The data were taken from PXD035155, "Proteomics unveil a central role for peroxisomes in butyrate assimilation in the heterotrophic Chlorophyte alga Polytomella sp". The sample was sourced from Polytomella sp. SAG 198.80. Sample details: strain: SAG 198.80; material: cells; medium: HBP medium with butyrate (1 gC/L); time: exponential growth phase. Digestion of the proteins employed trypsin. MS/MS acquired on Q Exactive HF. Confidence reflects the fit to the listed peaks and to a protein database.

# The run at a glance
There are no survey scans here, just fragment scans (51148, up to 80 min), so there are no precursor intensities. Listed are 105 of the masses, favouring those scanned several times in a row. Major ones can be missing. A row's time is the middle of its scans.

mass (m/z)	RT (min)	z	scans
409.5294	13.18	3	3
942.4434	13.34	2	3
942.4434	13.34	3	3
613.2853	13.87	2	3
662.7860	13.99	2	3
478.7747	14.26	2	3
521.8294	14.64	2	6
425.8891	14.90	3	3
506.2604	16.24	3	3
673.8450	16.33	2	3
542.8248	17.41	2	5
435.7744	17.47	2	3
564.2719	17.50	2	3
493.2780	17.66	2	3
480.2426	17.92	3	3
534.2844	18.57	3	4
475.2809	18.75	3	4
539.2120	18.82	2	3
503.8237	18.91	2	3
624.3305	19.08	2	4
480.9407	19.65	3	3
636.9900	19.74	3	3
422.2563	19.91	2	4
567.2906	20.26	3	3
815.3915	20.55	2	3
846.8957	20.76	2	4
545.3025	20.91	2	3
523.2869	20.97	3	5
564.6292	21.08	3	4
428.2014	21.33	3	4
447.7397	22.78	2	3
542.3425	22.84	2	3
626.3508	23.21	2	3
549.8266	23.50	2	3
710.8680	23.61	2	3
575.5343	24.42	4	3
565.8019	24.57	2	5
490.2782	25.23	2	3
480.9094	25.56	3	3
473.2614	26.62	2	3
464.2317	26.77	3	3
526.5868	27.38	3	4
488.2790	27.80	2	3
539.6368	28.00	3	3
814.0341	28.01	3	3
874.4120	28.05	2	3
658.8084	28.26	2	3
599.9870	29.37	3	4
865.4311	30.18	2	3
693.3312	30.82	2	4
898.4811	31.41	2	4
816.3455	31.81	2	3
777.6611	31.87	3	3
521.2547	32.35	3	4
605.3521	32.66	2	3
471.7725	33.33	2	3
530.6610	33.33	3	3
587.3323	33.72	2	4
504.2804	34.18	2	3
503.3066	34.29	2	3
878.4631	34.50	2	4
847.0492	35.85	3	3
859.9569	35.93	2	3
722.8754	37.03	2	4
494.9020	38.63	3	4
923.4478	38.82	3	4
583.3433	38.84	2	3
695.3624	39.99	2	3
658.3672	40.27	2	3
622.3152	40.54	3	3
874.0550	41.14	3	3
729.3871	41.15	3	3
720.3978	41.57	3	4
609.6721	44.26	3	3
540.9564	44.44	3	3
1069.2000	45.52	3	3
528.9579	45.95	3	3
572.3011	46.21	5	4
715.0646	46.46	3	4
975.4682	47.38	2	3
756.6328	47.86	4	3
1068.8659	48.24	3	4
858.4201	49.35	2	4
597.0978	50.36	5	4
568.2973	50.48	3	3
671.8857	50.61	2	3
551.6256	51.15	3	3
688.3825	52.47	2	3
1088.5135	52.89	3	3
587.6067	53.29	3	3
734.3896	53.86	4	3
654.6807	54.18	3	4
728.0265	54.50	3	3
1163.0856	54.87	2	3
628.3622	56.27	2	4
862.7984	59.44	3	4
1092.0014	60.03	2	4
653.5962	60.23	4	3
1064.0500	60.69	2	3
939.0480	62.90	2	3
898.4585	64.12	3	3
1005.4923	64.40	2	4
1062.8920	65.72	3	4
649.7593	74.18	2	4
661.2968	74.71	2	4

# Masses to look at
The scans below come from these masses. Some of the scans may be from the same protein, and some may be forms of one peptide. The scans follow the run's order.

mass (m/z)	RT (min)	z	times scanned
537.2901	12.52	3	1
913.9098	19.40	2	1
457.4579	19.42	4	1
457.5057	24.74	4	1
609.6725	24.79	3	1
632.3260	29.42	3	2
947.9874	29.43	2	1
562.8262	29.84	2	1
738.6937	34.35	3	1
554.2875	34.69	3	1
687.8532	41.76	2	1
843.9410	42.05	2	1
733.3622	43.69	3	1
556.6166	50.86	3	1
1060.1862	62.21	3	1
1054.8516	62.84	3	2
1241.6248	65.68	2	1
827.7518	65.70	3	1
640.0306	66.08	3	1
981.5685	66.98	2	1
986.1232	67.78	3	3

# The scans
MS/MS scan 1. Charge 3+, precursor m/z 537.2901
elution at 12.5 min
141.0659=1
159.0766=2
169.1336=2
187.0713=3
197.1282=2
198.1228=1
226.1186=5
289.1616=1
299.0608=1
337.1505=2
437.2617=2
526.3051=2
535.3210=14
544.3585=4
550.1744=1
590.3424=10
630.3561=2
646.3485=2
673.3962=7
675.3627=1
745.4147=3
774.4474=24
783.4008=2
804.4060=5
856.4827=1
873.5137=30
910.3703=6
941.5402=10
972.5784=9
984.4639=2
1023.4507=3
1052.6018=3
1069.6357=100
Matched peaks: y4 = 544.3585; y5 +E = 673.3962; y6 +T = 774.4474; y7 +V = 873.5137; y7++ = 437.2617; y8 +V = 972.5784; y9 +P = 1069.6357; y9++ = 535.3210; b2 +AD = 187.0713; y7-NH3 = 856.4827; y9-NH3 = 1052.6018; y10-H2O++ = 590.3424; a2 = 159.0766; PV-CO internal = 169.1336; PV internal = 197.1282; PQ-CO internal = 198.1228; PQ internal = 226.1186
Leading candidate: ADEPQPVVTEQIRK
Reliability: almost certain
Other possibilities: none

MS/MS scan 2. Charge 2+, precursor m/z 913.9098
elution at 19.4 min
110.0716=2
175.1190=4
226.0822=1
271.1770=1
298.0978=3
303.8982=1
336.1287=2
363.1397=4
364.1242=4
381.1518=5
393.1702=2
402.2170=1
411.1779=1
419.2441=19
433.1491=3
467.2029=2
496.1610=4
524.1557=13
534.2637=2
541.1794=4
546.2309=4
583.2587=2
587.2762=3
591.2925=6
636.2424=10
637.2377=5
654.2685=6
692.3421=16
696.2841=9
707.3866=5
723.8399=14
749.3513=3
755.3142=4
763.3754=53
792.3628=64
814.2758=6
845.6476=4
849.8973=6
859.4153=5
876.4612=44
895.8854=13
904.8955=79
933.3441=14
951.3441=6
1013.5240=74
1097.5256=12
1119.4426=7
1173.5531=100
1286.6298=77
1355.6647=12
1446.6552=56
Matched peaks: y1 +R = 175.1190; y3 +ML = 419.2441; y4 +D = 534.2637; y5 +G = 591.2925; y6 +T = 692.3421; y7 +A = 763.3754; y8 +L = 876.4612; y9 +H = 1013.5240; y10 +C(cam) = 1173.5531; y10++ = 587.2762; y11 +L = 1286.6298; y12 +C(cam) = 1446.6552; y12++ = 723.8399; y13++ +H = 792.3628; b3 +QDH = 381.1518; b4 +C(cam) = 541.1794; b5 +L = 654.2685; b7 +C(cam)H = 951.3441; y2-NH3 = 271.1770; y3-NH3 = 402.2170; b2-H2O = 226.0822; b3-H2O = 363.1397; b3-NH3 = 364.1242; b4-NH3 = 524.1557; b5-NH3 = 637.2377; b7-H2O = 933.3441; b12-NH3++ = 696.2841; parent-H2O++ = 904.8955; HC(cam) internal = 298.0978; HC(cam)L internal = 411.1779; Imm-H = 110.0716
Leading candidate: QDHC(cam)LC(cam)HLATGDMLR
Reliability: almost certain
Other possibilities: none

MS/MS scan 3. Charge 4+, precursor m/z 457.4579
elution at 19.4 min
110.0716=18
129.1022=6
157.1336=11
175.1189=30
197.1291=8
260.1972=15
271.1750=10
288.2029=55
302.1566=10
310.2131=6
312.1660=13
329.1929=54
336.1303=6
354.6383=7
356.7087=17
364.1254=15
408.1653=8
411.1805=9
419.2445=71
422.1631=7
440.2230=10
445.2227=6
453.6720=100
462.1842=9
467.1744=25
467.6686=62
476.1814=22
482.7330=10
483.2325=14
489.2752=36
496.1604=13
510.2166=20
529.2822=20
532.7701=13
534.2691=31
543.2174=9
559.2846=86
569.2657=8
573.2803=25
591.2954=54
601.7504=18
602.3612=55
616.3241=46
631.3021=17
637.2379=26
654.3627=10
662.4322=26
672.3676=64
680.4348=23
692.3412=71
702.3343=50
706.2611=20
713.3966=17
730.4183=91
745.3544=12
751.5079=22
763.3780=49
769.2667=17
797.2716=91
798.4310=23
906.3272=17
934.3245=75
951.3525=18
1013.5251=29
The same neutral mass as scan 2, in a different charge state and at about the same time. Recurring here: scan 2's b7, y1, y3, y4, y5, y6, y7 and y9.
Matched peaks: y1 +R = 175.1189; y2 +L = 288.2029; y3 +M = 419.2445; y4 +D = 534.2691; y5 +G = 591.2954; y6 +T = 692.3412; y7 +A = 763.3780; y9 +HL = 1013.5251; b7 = 951.3525; b7++ = 476.1814; y2-NH3 = 271.1750; y5-H2O = 573.2803; b3-NH3 = 364.1254; b5-NH3 = 637.2379; b6-NH3 = 797.2716; b7-NH3 = 934.3245; b7-H2O++ = 467.1744; b7-NH3++ = 467.6686; HC(cam)L internal = 411.1805; Imm-H = 110.0716
Leading candidate: QDHC(cam)LC(cam)HLATGDMLR
Reliability: almost certain
Other possibilities: none

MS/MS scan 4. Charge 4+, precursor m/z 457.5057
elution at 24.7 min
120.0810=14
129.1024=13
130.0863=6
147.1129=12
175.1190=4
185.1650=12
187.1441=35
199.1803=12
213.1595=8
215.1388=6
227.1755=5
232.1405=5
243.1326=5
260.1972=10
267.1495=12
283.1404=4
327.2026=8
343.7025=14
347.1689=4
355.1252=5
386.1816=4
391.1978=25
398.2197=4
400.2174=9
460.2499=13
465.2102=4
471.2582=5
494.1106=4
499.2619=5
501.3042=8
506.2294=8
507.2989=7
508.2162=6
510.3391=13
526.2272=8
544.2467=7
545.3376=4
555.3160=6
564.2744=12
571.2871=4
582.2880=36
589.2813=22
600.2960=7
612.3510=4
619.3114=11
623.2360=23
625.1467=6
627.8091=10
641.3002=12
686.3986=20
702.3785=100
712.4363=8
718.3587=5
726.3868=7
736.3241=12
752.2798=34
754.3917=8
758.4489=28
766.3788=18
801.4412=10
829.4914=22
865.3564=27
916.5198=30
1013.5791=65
Matched peaks: y1 +K = 147.1129; y2 +L = 260.1972; y3++ +I = 187.1441; y4 +H = 510.3391; y6 +TF = 758.4489; y7 +A = 829.4914; y8 +S = 916.5198; y9 +P = 1013.5791; b2 +TI = 215.1388; y1-H2O = 129.1024; y1-NH3 = 130.0863; TFH internal = 386.1816; FHI internal = 398.2197; GDKV internal = 400.2174; PSATFH internal = 641.3002; Imm-F = 120.0810
Leading candidate: TIEAGDKVPSATFHILK
Reliability: almost certain
Other possibilities: none

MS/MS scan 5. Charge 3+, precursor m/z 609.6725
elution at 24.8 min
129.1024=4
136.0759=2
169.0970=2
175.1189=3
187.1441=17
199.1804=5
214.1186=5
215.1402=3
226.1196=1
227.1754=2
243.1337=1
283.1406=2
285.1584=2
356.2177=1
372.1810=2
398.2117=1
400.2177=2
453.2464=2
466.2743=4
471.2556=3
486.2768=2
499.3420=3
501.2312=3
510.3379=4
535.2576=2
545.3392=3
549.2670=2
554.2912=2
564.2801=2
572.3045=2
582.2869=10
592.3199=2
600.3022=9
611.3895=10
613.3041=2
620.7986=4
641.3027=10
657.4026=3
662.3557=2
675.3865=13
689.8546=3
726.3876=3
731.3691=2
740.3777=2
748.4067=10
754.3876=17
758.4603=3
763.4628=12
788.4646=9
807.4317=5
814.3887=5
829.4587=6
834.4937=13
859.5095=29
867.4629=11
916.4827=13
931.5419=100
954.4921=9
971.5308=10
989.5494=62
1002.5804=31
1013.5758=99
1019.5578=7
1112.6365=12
The same neutral mass as scan 4, in a different charge state and at about the same time. The peaks in common include that scan's b2, y3++, y4, y6 and y9.
Matched peaks: y3++ +ILK = 187.1441; y4 +H = 510.3379; y5 +F = 657.4026; y6 +T = 758.4603; y9 +PSA = 1013.5758; y10 +V = 1112.6365; b2 +TI = 215.1402; y1-H2O = 129.1024; GDKV internal = 400.2177; PSATFH internal = 641.3027
Leading candidate: TIEAGDKVPSATFHILK
Reliability: highly likely
Other possibilities: none

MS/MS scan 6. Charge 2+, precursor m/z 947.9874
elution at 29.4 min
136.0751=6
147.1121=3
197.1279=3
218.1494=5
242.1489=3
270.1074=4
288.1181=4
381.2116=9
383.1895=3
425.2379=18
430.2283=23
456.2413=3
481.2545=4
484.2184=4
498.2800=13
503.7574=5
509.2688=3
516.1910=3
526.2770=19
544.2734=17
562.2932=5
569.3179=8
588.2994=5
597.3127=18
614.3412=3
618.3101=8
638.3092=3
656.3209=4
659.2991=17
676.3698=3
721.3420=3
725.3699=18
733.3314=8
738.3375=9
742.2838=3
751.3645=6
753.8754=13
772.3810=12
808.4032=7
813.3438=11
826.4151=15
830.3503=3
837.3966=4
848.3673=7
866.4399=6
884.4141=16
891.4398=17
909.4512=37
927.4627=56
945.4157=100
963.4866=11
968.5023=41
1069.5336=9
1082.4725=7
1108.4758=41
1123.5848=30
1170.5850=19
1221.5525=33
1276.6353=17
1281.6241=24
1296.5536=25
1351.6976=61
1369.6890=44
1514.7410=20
Matched peaks: y1 +K = 147.1121; y2 +A = 218.1494; y3 +Y = 381.2116; y4 +Y = 544.2734; y5 +D = 659.2991; y6 +I = 772.3810; y8 +PV = 968.5023; y10 +TT = 1170.5850; y12 +AQ = 1369.6890; y13++ +H = 753.8754; y16++ +GAF = 891.4398; b3 +LGA = 242.1489; b5 +FH = 526.2770; b6 +A = 597.3127; b7 +Q = 725.3699; b8 +T = 826.4151; b9 +T = 927.4627; b11 +PV = 1123.5848; b11++ = 562.2932; b13 +ID = 1351.6976; b14 +Y = 1514.7410; y11-NH3 = 1281.6241; b8-H2O = 808.4032; b9-H2O = 909.4512; b10-H2O++ = 503.7574; a5 = 498.2800; a6 = 569.3179; PV internal = 197.1279; PVID internal = 425.2379; PVIDY internal = 588.2994; PVIDYY internal = 751.3645; Imm-Y = 136.0751
Leading candidate: LGAFHAQTTPVIDYYAK
Reliability: almost certain
Other possibilities: none

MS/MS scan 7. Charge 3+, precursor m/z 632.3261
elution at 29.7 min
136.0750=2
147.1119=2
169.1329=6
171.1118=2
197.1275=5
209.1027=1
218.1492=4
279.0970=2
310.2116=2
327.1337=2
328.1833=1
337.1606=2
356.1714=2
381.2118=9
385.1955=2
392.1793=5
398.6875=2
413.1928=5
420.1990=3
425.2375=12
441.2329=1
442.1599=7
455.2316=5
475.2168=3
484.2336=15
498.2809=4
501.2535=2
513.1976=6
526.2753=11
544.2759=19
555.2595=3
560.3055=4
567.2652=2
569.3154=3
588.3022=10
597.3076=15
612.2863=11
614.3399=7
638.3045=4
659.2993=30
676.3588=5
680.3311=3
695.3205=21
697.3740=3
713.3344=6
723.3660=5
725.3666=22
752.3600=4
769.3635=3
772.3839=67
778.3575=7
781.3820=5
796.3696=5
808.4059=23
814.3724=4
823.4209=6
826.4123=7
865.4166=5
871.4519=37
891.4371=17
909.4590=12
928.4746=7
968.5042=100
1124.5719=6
Same neutral mass as scan 6, in a different charge state and at about the same time. The peaks in common include that scan's y1, y2, y3, y4, y5, y6, y8 and y16++.
Matched peaks: y1 +K = 147.1119; y2 +A = 218.1492; y3 +Y = 381.2118; y4 +Y = 544.2759; y5 +D = 659.2993; y6 +I = 772.3839; y7 +V = 871.4519; y8 +P = 968.5042; y16++ = 891.4371; b2 +LG = 171.1118; b5 +AFH = 526.2753; b6 +A = 597.3076; b7 +Q = 725.3666; b8 +T = 826.4123; b13++ = 676.3588; b8-H2O = 808.4059; b9-H2O = 909.4590; b9-H2O++ = 455.2316; a5 = 498.2809; a6 = 569.3154; a7 = 697.3740; PV-CO internal = 169.1329; PV internal = 197.1275; HA internal = 209.1027; DY internal = 279.0970; PVI internal = 310.2116; YY internal = 327.1337; VID internal = 328.1833; HAQ internal = 337.1606; AFH internal = 356.1714; IDY internal = 392.1793; GAFH internal = 413.1928; PVID internal = 425.2375; DYY internal = 442.1599; DYYA internal = 513.1976; PVIDY internal = 588.3022; Imm-Y = 136.0750
Leading candidate: LGAFHAQTTPVIDYYAK
Reliability: almost certain
Other possibilities: none

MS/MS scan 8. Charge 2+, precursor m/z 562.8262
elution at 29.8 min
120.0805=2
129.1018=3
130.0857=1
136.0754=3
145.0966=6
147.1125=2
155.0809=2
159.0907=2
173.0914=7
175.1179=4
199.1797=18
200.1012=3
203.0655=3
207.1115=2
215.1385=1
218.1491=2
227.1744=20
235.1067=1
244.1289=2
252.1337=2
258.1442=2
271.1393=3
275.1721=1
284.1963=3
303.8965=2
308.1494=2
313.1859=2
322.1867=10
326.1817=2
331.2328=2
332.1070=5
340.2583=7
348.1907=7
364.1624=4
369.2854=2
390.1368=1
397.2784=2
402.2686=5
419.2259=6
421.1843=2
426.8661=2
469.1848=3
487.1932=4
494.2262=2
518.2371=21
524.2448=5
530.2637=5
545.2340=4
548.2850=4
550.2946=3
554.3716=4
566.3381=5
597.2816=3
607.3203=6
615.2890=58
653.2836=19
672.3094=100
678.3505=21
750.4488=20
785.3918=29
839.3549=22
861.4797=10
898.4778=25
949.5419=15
Matched peaks: y1 +K = 147.1125; y3 +C(cam)G = 364.1624; y4 +G = 421.1843; y5 +P = 518.2371; y6 +P = 615.2890; y6++ = 308.1494; y7 +G = 672.3094; y8 +I = 785.3918; y9 +L = 898.4778; b2 +LI = 227.1744; b3 +L = 340.2583; y1-H2O = 129.1018; y1-NH3 = 130.0857; a2 = 199.1797; GP internal = 155.0809; GPP internal = 252.1337; LIG internal = 284.1963; ILIG internal = 397.2784; PPGC(cam)G internal = 469.1848
Leading candidate: LILIGPPGC(cam)GK
Reliability: almost certain
Other possibilities: none

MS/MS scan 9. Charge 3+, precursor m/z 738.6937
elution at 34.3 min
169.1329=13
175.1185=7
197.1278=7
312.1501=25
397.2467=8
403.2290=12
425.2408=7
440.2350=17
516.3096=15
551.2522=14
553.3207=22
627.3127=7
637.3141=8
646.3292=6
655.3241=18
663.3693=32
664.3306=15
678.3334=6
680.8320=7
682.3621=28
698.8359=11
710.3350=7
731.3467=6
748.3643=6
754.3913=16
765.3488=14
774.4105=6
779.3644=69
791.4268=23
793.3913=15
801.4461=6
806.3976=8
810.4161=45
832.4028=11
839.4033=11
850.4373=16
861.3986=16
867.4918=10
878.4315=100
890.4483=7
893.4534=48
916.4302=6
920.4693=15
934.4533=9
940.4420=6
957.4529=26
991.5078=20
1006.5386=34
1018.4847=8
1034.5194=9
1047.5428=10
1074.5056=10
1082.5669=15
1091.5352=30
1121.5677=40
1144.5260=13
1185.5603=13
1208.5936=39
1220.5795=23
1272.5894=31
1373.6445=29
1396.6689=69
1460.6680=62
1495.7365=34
Matched peaks: y1 +R = 175.1185; y3 +QH = 440.2350; y4 +I = 553.3207; y5 +E = 682.3621; y6 +Q = 810.4161; y7 +M(ox) = 957.4529; y9 +DL = 1185.5603; y10 +S = 1272.5894; y11 +T = 1373.6445; y12 +S = 1460.6680; b2 +PV = 197.1278; b3 +D = 312.1501; b4 +L = 425.2408; b6 +TE = 655.3241; b7 +V = 754.3913; b11 = 1144.5260; y6-NH3 = 793.3913; y7-CH4SO = 893.4534; y7-NH3 = 940.4420; y8-CH4SO = 1006.5386; y9-CH4SO = 1121.5677; y10-CH4SO = 1208.5936; y12-CH4SO = 1396.6689; y13-CH4SO = 1495.7365; b6-H2O = 637.3141; a2 = 169.1329
Leading candidate: PVDLTEVSTSDLM(ox)QEIQHR
Reliability: almost certain
Other possibilities: none

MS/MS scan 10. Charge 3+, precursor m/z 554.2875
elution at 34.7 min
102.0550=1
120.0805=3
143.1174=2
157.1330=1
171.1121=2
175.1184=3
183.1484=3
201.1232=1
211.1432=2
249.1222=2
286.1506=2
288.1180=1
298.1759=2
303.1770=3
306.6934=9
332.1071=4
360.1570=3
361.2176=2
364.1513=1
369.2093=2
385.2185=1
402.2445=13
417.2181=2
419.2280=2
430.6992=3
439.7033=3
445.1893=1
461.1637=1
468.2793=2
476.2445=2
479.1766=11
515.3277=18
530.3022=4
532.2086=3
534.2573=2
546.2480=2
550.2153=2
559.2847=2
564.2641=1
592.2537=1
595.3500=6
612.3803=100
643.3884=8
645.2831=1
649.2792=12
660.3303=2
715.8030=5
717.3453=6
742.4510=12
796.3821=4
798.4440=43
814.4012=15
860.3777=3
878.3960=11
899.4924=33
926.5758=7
Matched peaks: y1 +R = 175.1184; y2 +Q = 303.1770; y3 +V = 402.2445; y4 +L = 515.3277; y5 +P = 612.3803; y5++ = 306.6934; y7 +GE = 798.4440; y8 +T = 899.4924; b2 +VA = 171.1121; b4 +FT = 419.2280; b5 +D = 534.2573; b6 +D = 649.2792; y2-NH3 = 286.1506; y3-NH3 = 385.2185; y5-NH3 = 595.3500; a2 = 143.1174; PL-CO internal = 183.1484; PL internal = 211.1432; FT internal = 249.1222; TGE internal = 288.1180; TDD internal = 332.1071; FTD internal = 364.1513; TDDI internal = 445.1893; FTDD internal = 479.1766; Imm-E = 102.0550; Imm-F = 120.0805
Leading candidate: VAFTDDITGEPLVQR
Reliability: almost certain
Other possibilities: none

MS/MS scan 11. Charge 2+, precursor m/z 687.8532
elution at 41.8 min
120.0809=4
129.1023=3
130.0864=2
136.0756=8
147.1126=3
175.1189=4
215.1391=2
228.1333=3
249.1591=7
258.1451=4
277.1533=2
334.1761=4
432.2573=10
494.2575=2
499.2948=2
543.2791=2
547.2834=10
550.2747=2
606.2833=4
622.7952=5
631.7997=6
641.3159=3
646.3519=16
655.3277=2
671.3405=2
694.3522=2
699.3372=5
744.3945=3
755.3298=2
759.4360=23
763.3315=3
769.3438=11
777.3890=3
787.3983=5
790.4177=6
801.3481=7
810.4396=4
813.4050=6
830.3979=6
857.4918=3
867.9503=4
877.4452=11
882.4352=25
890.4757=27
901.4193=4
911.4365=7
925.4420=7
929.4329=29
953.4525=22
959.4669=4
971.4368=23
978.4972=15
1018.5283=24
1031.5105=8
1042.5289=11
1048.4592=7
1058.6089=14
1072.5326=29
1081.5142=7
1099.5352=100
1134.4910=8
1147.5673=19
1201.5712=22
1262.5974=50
Matched peaks: y1 +R = 175.1189; y4 +VAS = 432.2573; y5 +D = 547.2834; y6 +V = 646.3519; y7 +L = 759.4360; y8 +M = 890.4757; y9 +Q = 1018.5283; y10 +E = 1147.5673; b3 +GAV = 228.1333; b10 = 1042.5289; b9-H2O = 925.4420; VAS internal = 258.1451
Leading candidate: GAVEQMLVDVASR
Reliability: almost certain
Other possibilities: none

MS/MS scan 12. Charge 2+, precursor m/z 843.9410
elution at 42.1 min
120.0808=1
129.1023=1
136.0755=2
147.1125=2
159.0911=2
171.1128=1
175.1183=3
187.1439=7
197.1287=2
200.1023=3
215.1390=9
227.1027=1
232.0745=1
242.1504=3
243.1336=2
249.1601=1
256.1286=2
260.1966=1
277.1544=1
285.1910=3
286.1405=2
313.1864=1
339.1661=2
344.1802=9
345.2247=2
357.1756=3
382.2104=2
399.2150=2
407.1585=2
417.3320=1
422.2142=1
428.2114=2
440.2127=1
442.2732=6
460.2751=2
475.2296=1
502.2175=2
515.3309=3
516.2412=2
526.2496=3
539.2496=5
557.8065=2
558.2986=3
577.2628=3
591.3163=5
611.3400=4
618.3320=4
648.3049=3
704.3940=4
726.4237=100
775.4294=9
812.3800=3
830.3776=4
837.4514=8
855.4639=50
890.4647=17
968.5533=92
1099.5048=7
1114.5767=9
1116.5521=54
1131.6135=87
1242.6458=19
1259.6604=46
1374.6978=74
Matched peaks: y1 +R = 175.1183; y3 +GL = 345.2247; y5 +GL = 515.3309; y7 +PN = 726.4237; y8 +E = 855.4639; y9 +L = 968.5533; y10 +Y = 1131.6135; y11 +Q = 1259.6604; y12 +D = 1374.6978; b3 +AAG = 200.1023; b4 +L = 313.1864; b5 +D = 428.2114; y8-H2O = 837.4514; y10-NH3 = 1114.5767; y11-NH3 = 1242.6458; b6-NH3 = 539.2496; a4 = 285.1910; GL internal = 171.1128; LE-CO internal = 215.1390; EP internal = 227.1027; AGL internal = 242.1504; LE internal = 243.1336; YL-CO internal = 249.1601; YL internal = 277.1544; GLD internal = 286.1405; LDQ internal = 357.1756; PNGL internal = 382.2104; Imm-Y = 136.0755
Leading candidate: AAGLDQYLEPNGLGLR
Reliability: almost certain
Other possibilities: none

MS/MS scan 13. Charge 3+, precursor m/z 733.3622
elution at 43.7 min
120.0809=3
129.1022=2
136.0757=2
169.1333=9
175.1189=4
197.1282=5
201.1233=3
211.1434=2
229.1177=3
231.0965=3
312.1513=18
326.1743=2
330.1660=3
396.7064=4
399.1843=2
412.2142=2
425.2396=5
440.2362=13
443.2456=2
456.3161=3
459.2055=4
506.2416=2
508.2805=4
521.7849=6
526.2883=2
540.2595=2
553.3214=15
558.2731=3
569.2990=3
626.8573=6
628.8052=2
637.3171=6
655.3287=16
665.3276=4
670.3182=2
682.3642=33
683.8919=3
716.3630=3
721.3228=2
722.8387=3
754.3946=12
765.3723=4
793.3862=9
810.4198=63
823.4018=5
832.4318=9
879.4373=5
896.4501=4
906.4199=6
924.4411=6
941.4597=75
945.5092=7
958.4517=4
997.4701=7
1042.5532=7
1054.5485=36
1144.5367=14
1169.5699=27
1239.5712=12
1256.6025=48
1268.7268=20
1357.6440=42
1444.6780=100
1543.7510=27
Compared with scan 9, the neutral mass is about 15.99 Da lighter. The peaks in common include scan 9's b6, b7, b11, y1, y3, y4, y5 and y6. Moved by the same mass: scan 9's y7 to 941.4597, y9 to 1169.5699, y10 to 1256.6025, y11 to 1357.6440, y12 to 1444.6780.
Matched peaks: y1 +R = 175.1189; y3 +QH = 440.2362; y4 +I = 553.3214; y5 +E = 682.3642; y6 +Q = 810.4198; y7 +M = 941.4597; y8 +L = 1054.5485; y9 +D = 1169.5699; y10 +S = 1256.6025; y10++ = 628.8052; y11 +T = 1357.6440; y12 +S = 1444.6780; y12++ = 722.8387; y13 +V = 1543.7510; b2 +PV = 197.1282; b3 +D = 312.1513; b4 +L = 425.2396; b5 +T = 526.2883; b6 +E = 655.3287; b7 +V = 754.3946; b11 = 1144.5367; y6-NH3 = 793.3862; y6-H2O++ = 396.7064; y7-NH3 = 924.4411; y10-NH3 = 1239.5712; y11-H2O++ = 670.3182; b5-H2O = 508.2805; b6-H2O = 637.3171; a2 = 169.1333; DL-CO internal = 201.1233; DL internal = 229.1177; TE internal = 231.0965; DLT internal = 330.1660; DLTE internal = 459.2055
Leading candidate: PVDLTEVSTSDLMQEIQHR
Reliability: almost certain
Other possibilities: none

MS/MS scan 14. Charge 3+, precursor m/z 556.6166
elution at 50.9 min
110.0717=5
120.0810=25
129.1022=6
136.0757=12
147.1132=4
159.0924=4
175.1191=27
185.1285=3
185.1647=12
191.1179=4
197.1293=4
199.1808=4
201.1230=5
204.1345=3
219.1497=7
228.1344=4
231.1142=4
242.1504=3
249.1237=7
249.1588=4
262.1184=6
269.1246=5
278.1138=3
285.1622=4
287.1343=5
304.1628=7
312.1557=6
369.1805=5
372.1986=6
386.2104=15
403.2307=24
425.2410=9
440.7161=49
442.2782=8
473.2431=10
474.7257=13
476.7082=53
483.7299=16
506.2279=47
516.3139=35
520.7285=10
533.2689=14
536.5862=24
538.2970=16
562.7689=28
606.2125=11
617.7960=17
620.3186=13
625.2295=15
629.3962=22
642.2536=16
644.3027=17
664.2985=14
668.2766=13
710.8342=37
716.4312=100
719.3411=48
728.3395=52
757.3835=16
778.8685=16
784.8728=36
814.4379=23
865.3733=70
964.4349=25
Matched peaks: y1 +R = 175.1191; y2 +E = 304.1628; y3 +V = 403.2307; y4 +L = 516.3139; y5 +L = 629.3962; y6 +S = 716.4312; y8++ +PD(ca) = 483.7299; y9++ +V = 533.2689; y12++ +NFE = 728.3395; y13++ +L = 784.8728; y2-NH3 = 287.1343; y3-NH3 = 386.2104; y8-H2O++ = 474.7257; y12-H2O++ = 719.3411; a2 = 185.1647; VP internal = 197.1293; SL internal = 201.1230; LN internal = 228.1344; NF internal = 262.1184; FEVP internal = 473.2431; Imm-F = 120.0810
Leading candidate: VLNFEVPDSLLVER + a calcium ion in place of two protons (+37.947 Da) (site open)
Reliability: highly likely
Other possibilities: none

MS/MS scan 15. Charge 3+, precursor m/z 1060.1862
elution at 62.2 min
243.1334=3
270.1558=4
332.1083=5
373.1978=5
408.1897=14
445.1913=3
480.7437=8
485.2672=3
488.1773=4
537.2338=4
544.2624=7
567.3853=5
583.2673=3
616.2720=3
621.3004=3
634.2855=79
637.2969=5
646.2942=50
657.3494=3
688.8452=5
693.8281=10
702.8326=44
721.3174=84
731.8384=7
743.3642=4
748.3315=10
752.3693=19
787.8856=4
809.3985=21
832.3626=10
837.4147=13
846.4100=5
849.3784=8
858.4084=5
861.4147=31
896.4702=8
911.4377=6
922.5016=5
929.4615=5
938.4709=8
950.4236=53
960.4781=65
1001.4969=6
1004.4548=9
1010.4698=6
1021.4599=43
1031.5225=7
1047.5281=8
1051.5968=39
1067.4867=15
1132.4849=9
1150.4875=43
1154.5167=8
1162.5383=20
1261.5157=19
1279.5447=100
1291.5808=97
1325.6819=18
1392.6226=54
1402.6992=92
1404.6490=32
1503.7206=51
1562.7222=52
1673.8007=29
Matched peaks: y3 +C(pam)SK = 408.1897; y4 +E = 537.2338; y5 +P = 634.2855; y6 +S = 721.3174; y7 +Q = 849.3784; y8 +T = 950.4236; y9 +A = 1021.4599; y10 +E = 1150.4875; y11 +E = 1279.5447; y12 +I = 1392.6226; y14 +GL = 1562.7222; b7 = 748.3315; b8 +L = 861.4147; b9 +V = 960.4781; b9++ = 480.7437; b11 +SD = 1162.5383; b12 +E = 1291.5808; b12++ = 646.2942; b13 +I = 1404.6490; b13++ = 702.8326; b14 +V = 1503.7206; b14++ = 752.3693; b16++ +IG = 837.4147; y5-H2O = 616.2720; y10-H2O = 1132.4849; b12-H2O++ = 637.2969; b13-H2O++ = 693.8281; b14-H2O++ = 743.3642; EI internal = 243.1334; SDE internal = 332.1083; SDEI internal = 445.1913; SPEC(pam) internal = 488.1773
Leading candidate: KAM(ox)ESGQLVSDEIVIGLIEEATQSPEC(pam)SK
Reliability: more likely than not
Other possibilities: none

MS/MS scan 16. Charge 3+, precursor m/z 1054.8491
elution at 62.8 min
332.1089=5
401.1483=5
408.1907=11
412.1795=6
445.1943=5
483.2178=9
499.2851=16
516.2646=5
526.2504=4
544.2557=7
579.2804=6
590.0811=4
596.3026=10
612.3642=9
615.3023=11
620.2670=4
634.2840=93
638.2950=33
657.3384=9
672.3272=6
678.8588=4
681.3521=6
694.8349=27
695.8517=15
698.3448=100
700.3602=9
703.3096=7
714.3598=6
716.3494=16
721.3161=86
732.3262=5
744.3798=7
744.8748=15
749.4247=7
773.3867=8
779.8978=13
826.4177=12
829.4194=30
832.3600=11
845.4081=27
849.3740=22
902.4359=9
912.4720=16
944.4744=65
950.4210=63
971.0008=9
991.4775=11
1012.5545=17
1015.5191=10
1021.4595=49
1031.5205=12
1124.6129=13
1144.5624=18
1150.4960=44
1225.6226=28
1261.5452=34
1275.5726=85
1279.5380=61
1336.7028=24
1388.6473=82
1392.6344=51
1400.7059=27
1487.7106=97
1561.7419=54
Matched peaks: y3 +C(pam)SK = 408.1907; y5 +PE = 634.2840; y6 +S = 721.3161; y7 +Q = 849.3740; y8 +T = 950.4210; y9 +A = 1021.4595; y10 +E = 1150.4960; y11 +E = 1279.5380; y12 +I = 1392.6344; b7 = 732.3262; b8 +L = 845.4081; b9 +V = 944.4744; b10 +S = 1031.5205; b10++ = 516.2646; b12 +DE = 1275.5726; b12++ = 638.2950; b13 +I = 1388.6473; b13++ = 694.8349; b14++ +V = 744.3798; b16++ +IG = 829.4194; y6-H2O = 703.3096; y7-NH3 = 832.3600; y11-H2O = 1261.5452; y13-H2O = 1487.7106; SDE internal = 332.1089; PEC(pam) internal = 401.1483; SDEI internal = 445.1943
Leading candidate: KAMESGQLVSDEIVIGLIEEATQSPEC(pam)SK
Reliability: more likely than not
Other possibilities: none

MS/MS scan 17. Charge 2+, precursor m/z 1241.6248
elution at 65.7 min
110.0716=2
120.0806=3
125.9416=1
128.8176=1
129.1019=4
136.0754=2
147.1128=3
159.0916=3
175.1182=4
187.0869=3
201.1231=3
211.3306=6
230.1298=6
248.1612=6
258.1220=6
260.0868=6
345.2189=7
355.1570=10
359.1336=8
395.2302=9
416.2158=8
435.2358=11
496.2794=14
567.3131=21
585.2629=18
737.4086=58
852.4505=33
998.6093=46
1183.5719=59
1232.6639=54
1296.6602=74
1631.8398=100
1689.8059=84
Matched peaks: y1 +K = 147.1128; y2 +T = 248.1612; y3 +F = 395.2302; y4 +T = 496.2794; y5 +A = 567.3131; y7 +GL = 737.4086; y8 +D = 852.4505; b2 +AW = 258.1220; y1-H2O = 129.1019; a2 = 230.1298; GDS internal = 260.0868; WGD internal = 359.1336; Imm-F = 120.0806; Imm-W = 159.0916
Leading candidate: AWGDSLGVGENVLM(ox)LADGLATFTK at M+1
Reliability: highly likely
Other possibilities: none

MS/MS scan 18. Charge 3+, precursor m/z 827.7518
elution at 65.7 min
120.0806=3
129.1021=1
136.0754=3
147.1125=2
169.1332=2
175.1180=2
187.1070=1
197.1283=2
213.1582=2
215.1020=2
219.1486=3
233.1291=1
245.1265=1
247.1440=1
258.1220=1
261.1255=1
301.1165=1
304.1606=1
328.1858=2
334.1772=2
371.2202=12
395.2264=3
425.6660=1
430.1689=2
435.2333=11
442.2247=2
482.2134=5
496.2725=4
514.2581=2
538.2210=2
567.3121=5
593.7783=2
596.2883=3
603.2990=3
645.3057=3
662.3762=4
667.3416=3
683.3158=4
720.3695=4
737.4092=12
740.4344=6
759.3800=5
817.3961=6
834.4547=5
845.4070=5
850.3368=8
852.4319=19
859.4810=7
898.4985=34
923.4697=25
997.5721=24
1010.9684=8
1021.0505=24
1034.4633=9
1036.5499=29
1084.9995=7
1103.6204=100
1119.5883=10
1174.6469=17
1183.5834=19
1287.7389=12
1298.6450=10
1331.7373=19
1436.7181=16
Matched peaks: y1 +K = 147.1125; y3 +FT = 395.2264; y4 +T = 496.2725; y5 +A = 567.3121; y7 +GL = 737.4092; y8 +D = 852.4319; y9 +A = 923.4697; y10 +L = 1036.5499; y11 +M(ox) = 1183.5834; b2 +AW = 258.1220; b4 +GD = 430.1689; b13 = 1298.6450; y1-H2O = 129.1021; y6-H2O = 662.3762; y11-CH4SO = 1119.5883; Imm-F = 120.0806
Leading candidate: AWGDSLGVGENVLM(ox)LADGLATFTK
Reliability: highly likely
Other possibilities: none

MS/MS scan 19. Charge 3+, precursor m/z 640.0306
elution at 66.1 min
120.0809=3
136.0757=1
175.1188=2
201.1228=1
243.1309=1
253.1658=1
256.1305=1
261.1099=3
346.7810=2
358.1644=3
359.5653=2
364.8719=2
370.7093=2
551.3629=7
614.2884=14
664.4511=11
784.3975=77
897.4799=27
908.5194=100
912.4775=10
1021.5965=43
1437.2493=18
Matched peaks: y1 +R = 175.1188; y4 +FYE = 614.2884; y6 +GL = 784.3975; y7 +L = 897.4799; b5 = 551.3629; b6 +L = 664.4511; b8 +ED = 908.5194; b9 +L = 1021.5965; b2-NH3 = 253.1658; LE internal = 243.1309; Imm-F = 120.0809; Imm-Y = 136.0757
Leading candidate: IRPALLEDLLGLFYER
Reliability: highly likely
Other possibilities: none

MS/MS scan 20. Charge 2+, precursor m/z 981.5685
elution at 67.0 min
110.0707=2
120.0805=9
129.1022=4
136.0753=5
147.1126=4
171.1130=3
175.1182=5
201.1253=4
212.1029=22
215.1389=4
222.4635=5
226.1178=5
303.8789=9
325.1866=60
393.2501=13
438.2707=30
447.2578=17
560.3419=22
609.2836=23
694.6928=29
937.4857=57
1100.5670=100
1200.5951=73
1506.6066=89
Matched peaks: y1 +K = 147.1126; y5 = 447.2578; y6 +I = 560.3419; y9 +FTE = 937.4857; y10 +Y = 1100.5670; b4 = 438.2707; y1-H2O = 129.1022; y2-NH3 = 201.1253; IG internal = 171.1130; PN internal = 212.1029; LPN internal = 325.1866; Imm-F = 120.0805; Imm-Y = 136.0753
Leading candidate: LLPNLLVVYFTEIGATAK
Reliability: highly likely
Other possibilities: none

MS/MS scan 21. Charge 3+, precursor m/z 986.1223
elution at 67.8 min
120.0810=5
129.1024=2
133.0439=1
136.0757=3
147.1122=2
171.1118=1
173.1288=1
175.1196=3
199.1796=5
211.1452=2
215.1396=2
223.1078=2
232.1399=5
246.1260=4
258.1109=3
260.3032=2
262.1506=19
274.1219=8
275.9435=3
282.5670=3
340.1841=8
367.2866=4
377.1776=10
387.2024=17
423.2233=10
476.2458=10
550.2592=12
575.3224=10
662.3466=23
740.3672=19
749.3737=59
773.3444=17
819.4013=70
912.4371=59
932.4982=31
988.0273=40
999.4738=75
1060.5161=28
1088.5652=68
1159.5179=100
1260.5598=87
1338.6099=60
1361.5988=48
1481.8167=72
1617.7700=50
Matched peaks: y1 +R = 175.1196; y2 +S = 262.1506; y3 +D = 377.1776; y4 +V = 476.2458; y5 +V = 575.3224; y6 +S = 662.3466; y7 +S = 749.3737; y8 +Y = 912.4371; y9 +S = 999.4738; y10 +C(cam) = 1159.5179; y11 +T = 1260.5598; y12 +T = 1361.5988; b2 +GI = 171.1118; b10 = 1060.5161; Imm-F = 120.0810; Imm-C(cam) = 133.0439; Imm-Y = 136.0757
Leading candidate: GILGFTDEQVVSSDFTTC(cam)SYSSVVDSR
Reliability: more likely than not
Other possibilities: none

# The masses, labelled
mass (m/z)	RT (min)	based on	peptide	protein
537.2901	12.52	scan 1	ADEPQPVVTEQIRK	adenylate kinase (A0A7S0V1Q0)
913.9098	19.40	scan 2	QDHC(cam)LC(cam)HLATGDMLR	adenylate kinase (A0A7S0V1Q0)
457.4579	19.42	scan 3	QDHC(cam)LC(cam)HLATGDMLR	adenylate kinase (A0A7S0V1Q0)
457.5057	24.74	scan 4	TIEAGDKVPSATFHILK	Glutaredoxin-dependent peroxiredoxin (A0A7S0YDU1)
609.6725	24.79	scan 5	TIEAGDKVPSATFHILK	Glutaredoxin-dependent peroxiredoxin (A0A7S0YDU1)
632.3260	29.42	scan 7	LGAFHAQTTPVIDYYAK	adenylate kinase (A0A7S0V1Q0)
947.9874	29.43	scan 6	LGAFHAQTTPVIDYYAK	adenylate kinase (A0A7S0V1Q0)
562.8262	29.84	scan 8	LILIGPPGC(cam)GK	adenylate kinase (A0A7S0V1Q0)
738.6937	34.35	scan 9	PVDLTEVSTSDLM(ox)QEIQHR	adenylate kinase (A0A7S0V1Q0)
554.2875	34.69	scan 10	VAFTDDITGEPLVQR	adenylate kinase (A0A7S0V1Q0)
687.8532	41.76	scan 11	GAVEQMLVDVASR	DNA-directed RNA polymerase I subunit rpa49 (A0A7S0URT1)
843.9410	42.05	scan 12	AAGLDQYLEPNGLGLR	Glutaredoxin-dependent peroxiredoxin (A0A7S0YDU1)
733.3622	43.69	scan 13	PVDLTEVSTSDLMQEIQHR	adenylate kinase (A0A7S0V1Q0)
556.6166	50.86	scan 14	VLNFEVPDSLLVER with a calcium ion in place of two protons (+37.947 Da) (unlocalised)	adenylate kinase (A0A7S0V1Q0)
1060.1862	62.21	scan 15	KAM(ox)ESGQLVSDEIVIGLIEEATQSPEC(pam)SK (uncertain)	adenylate kinase (A0A7S0V1Q0), if the peptide is right
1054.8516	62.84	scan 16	KAMESGQLVSDEIVIGLIEEATQSPEC(pam)SK (uncertain)	adenylate kinase (A0A7S0V1Q0), if the peptide is right
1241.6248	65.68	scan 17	AWGDSLGVGENVLM(ox)LADGLATFTK at M+1	Glutaredoxin-dependent peroxiredoxin (A0A7S0YDU1)
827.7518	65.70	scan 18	AWGDSLGVGENVLM(ox)LADGLATFTK	Glutaredoxin-dependent peroxiredoxin (A0A7S0YDU1)
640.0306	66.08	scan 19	IRPALLEDLLGLFYER	DNA-directed RNA polymerase I subunit rpa49 (A0A7S0URT1)
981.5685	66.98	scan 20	LLPNLLVVYFTEIGATAK	DNA-directed RNA polymerase I subunit rpa49 (A0A7S0URT1)
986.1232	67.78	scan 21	GILGFTDEQVVSSDFTTC(cam)SYSSVVDSR (uncertain)	-

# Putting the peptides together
- Scans 1, 2, 3, 6, 7, 8, 9, 10, 13 and 14: 7 peptides of adenylate kinase (PPAR00522_LOCUS13274, A0A7S0V1Q0, Polytomella parva). These scans cover residues 2-20, 31-41, 50-64, 138-151, 174-188, 200-216 and 223-236 of its 238 residues. Scans 15 and 16 may belong here too.
- Scans 4, 5, 12, 17 and 18: 3 peptides of Glutaredoxin-dependent peroxiredoxin (PPAR00522_LOCUS7270, A0A7S0YDU1, Polytomella parva). These scans cover residues 17-33 and 100-139 of its 175 residues.
- Scans 11, 19 and 20: 3 peptides of DNA-directed RNA polymerase I subunit rpa49 (PPAR00522_LOCUS1616, A0A7S0URT1, Polytomella parva). These scans cover residues 176-188, 374-389 and 489-506 of its 562 residues.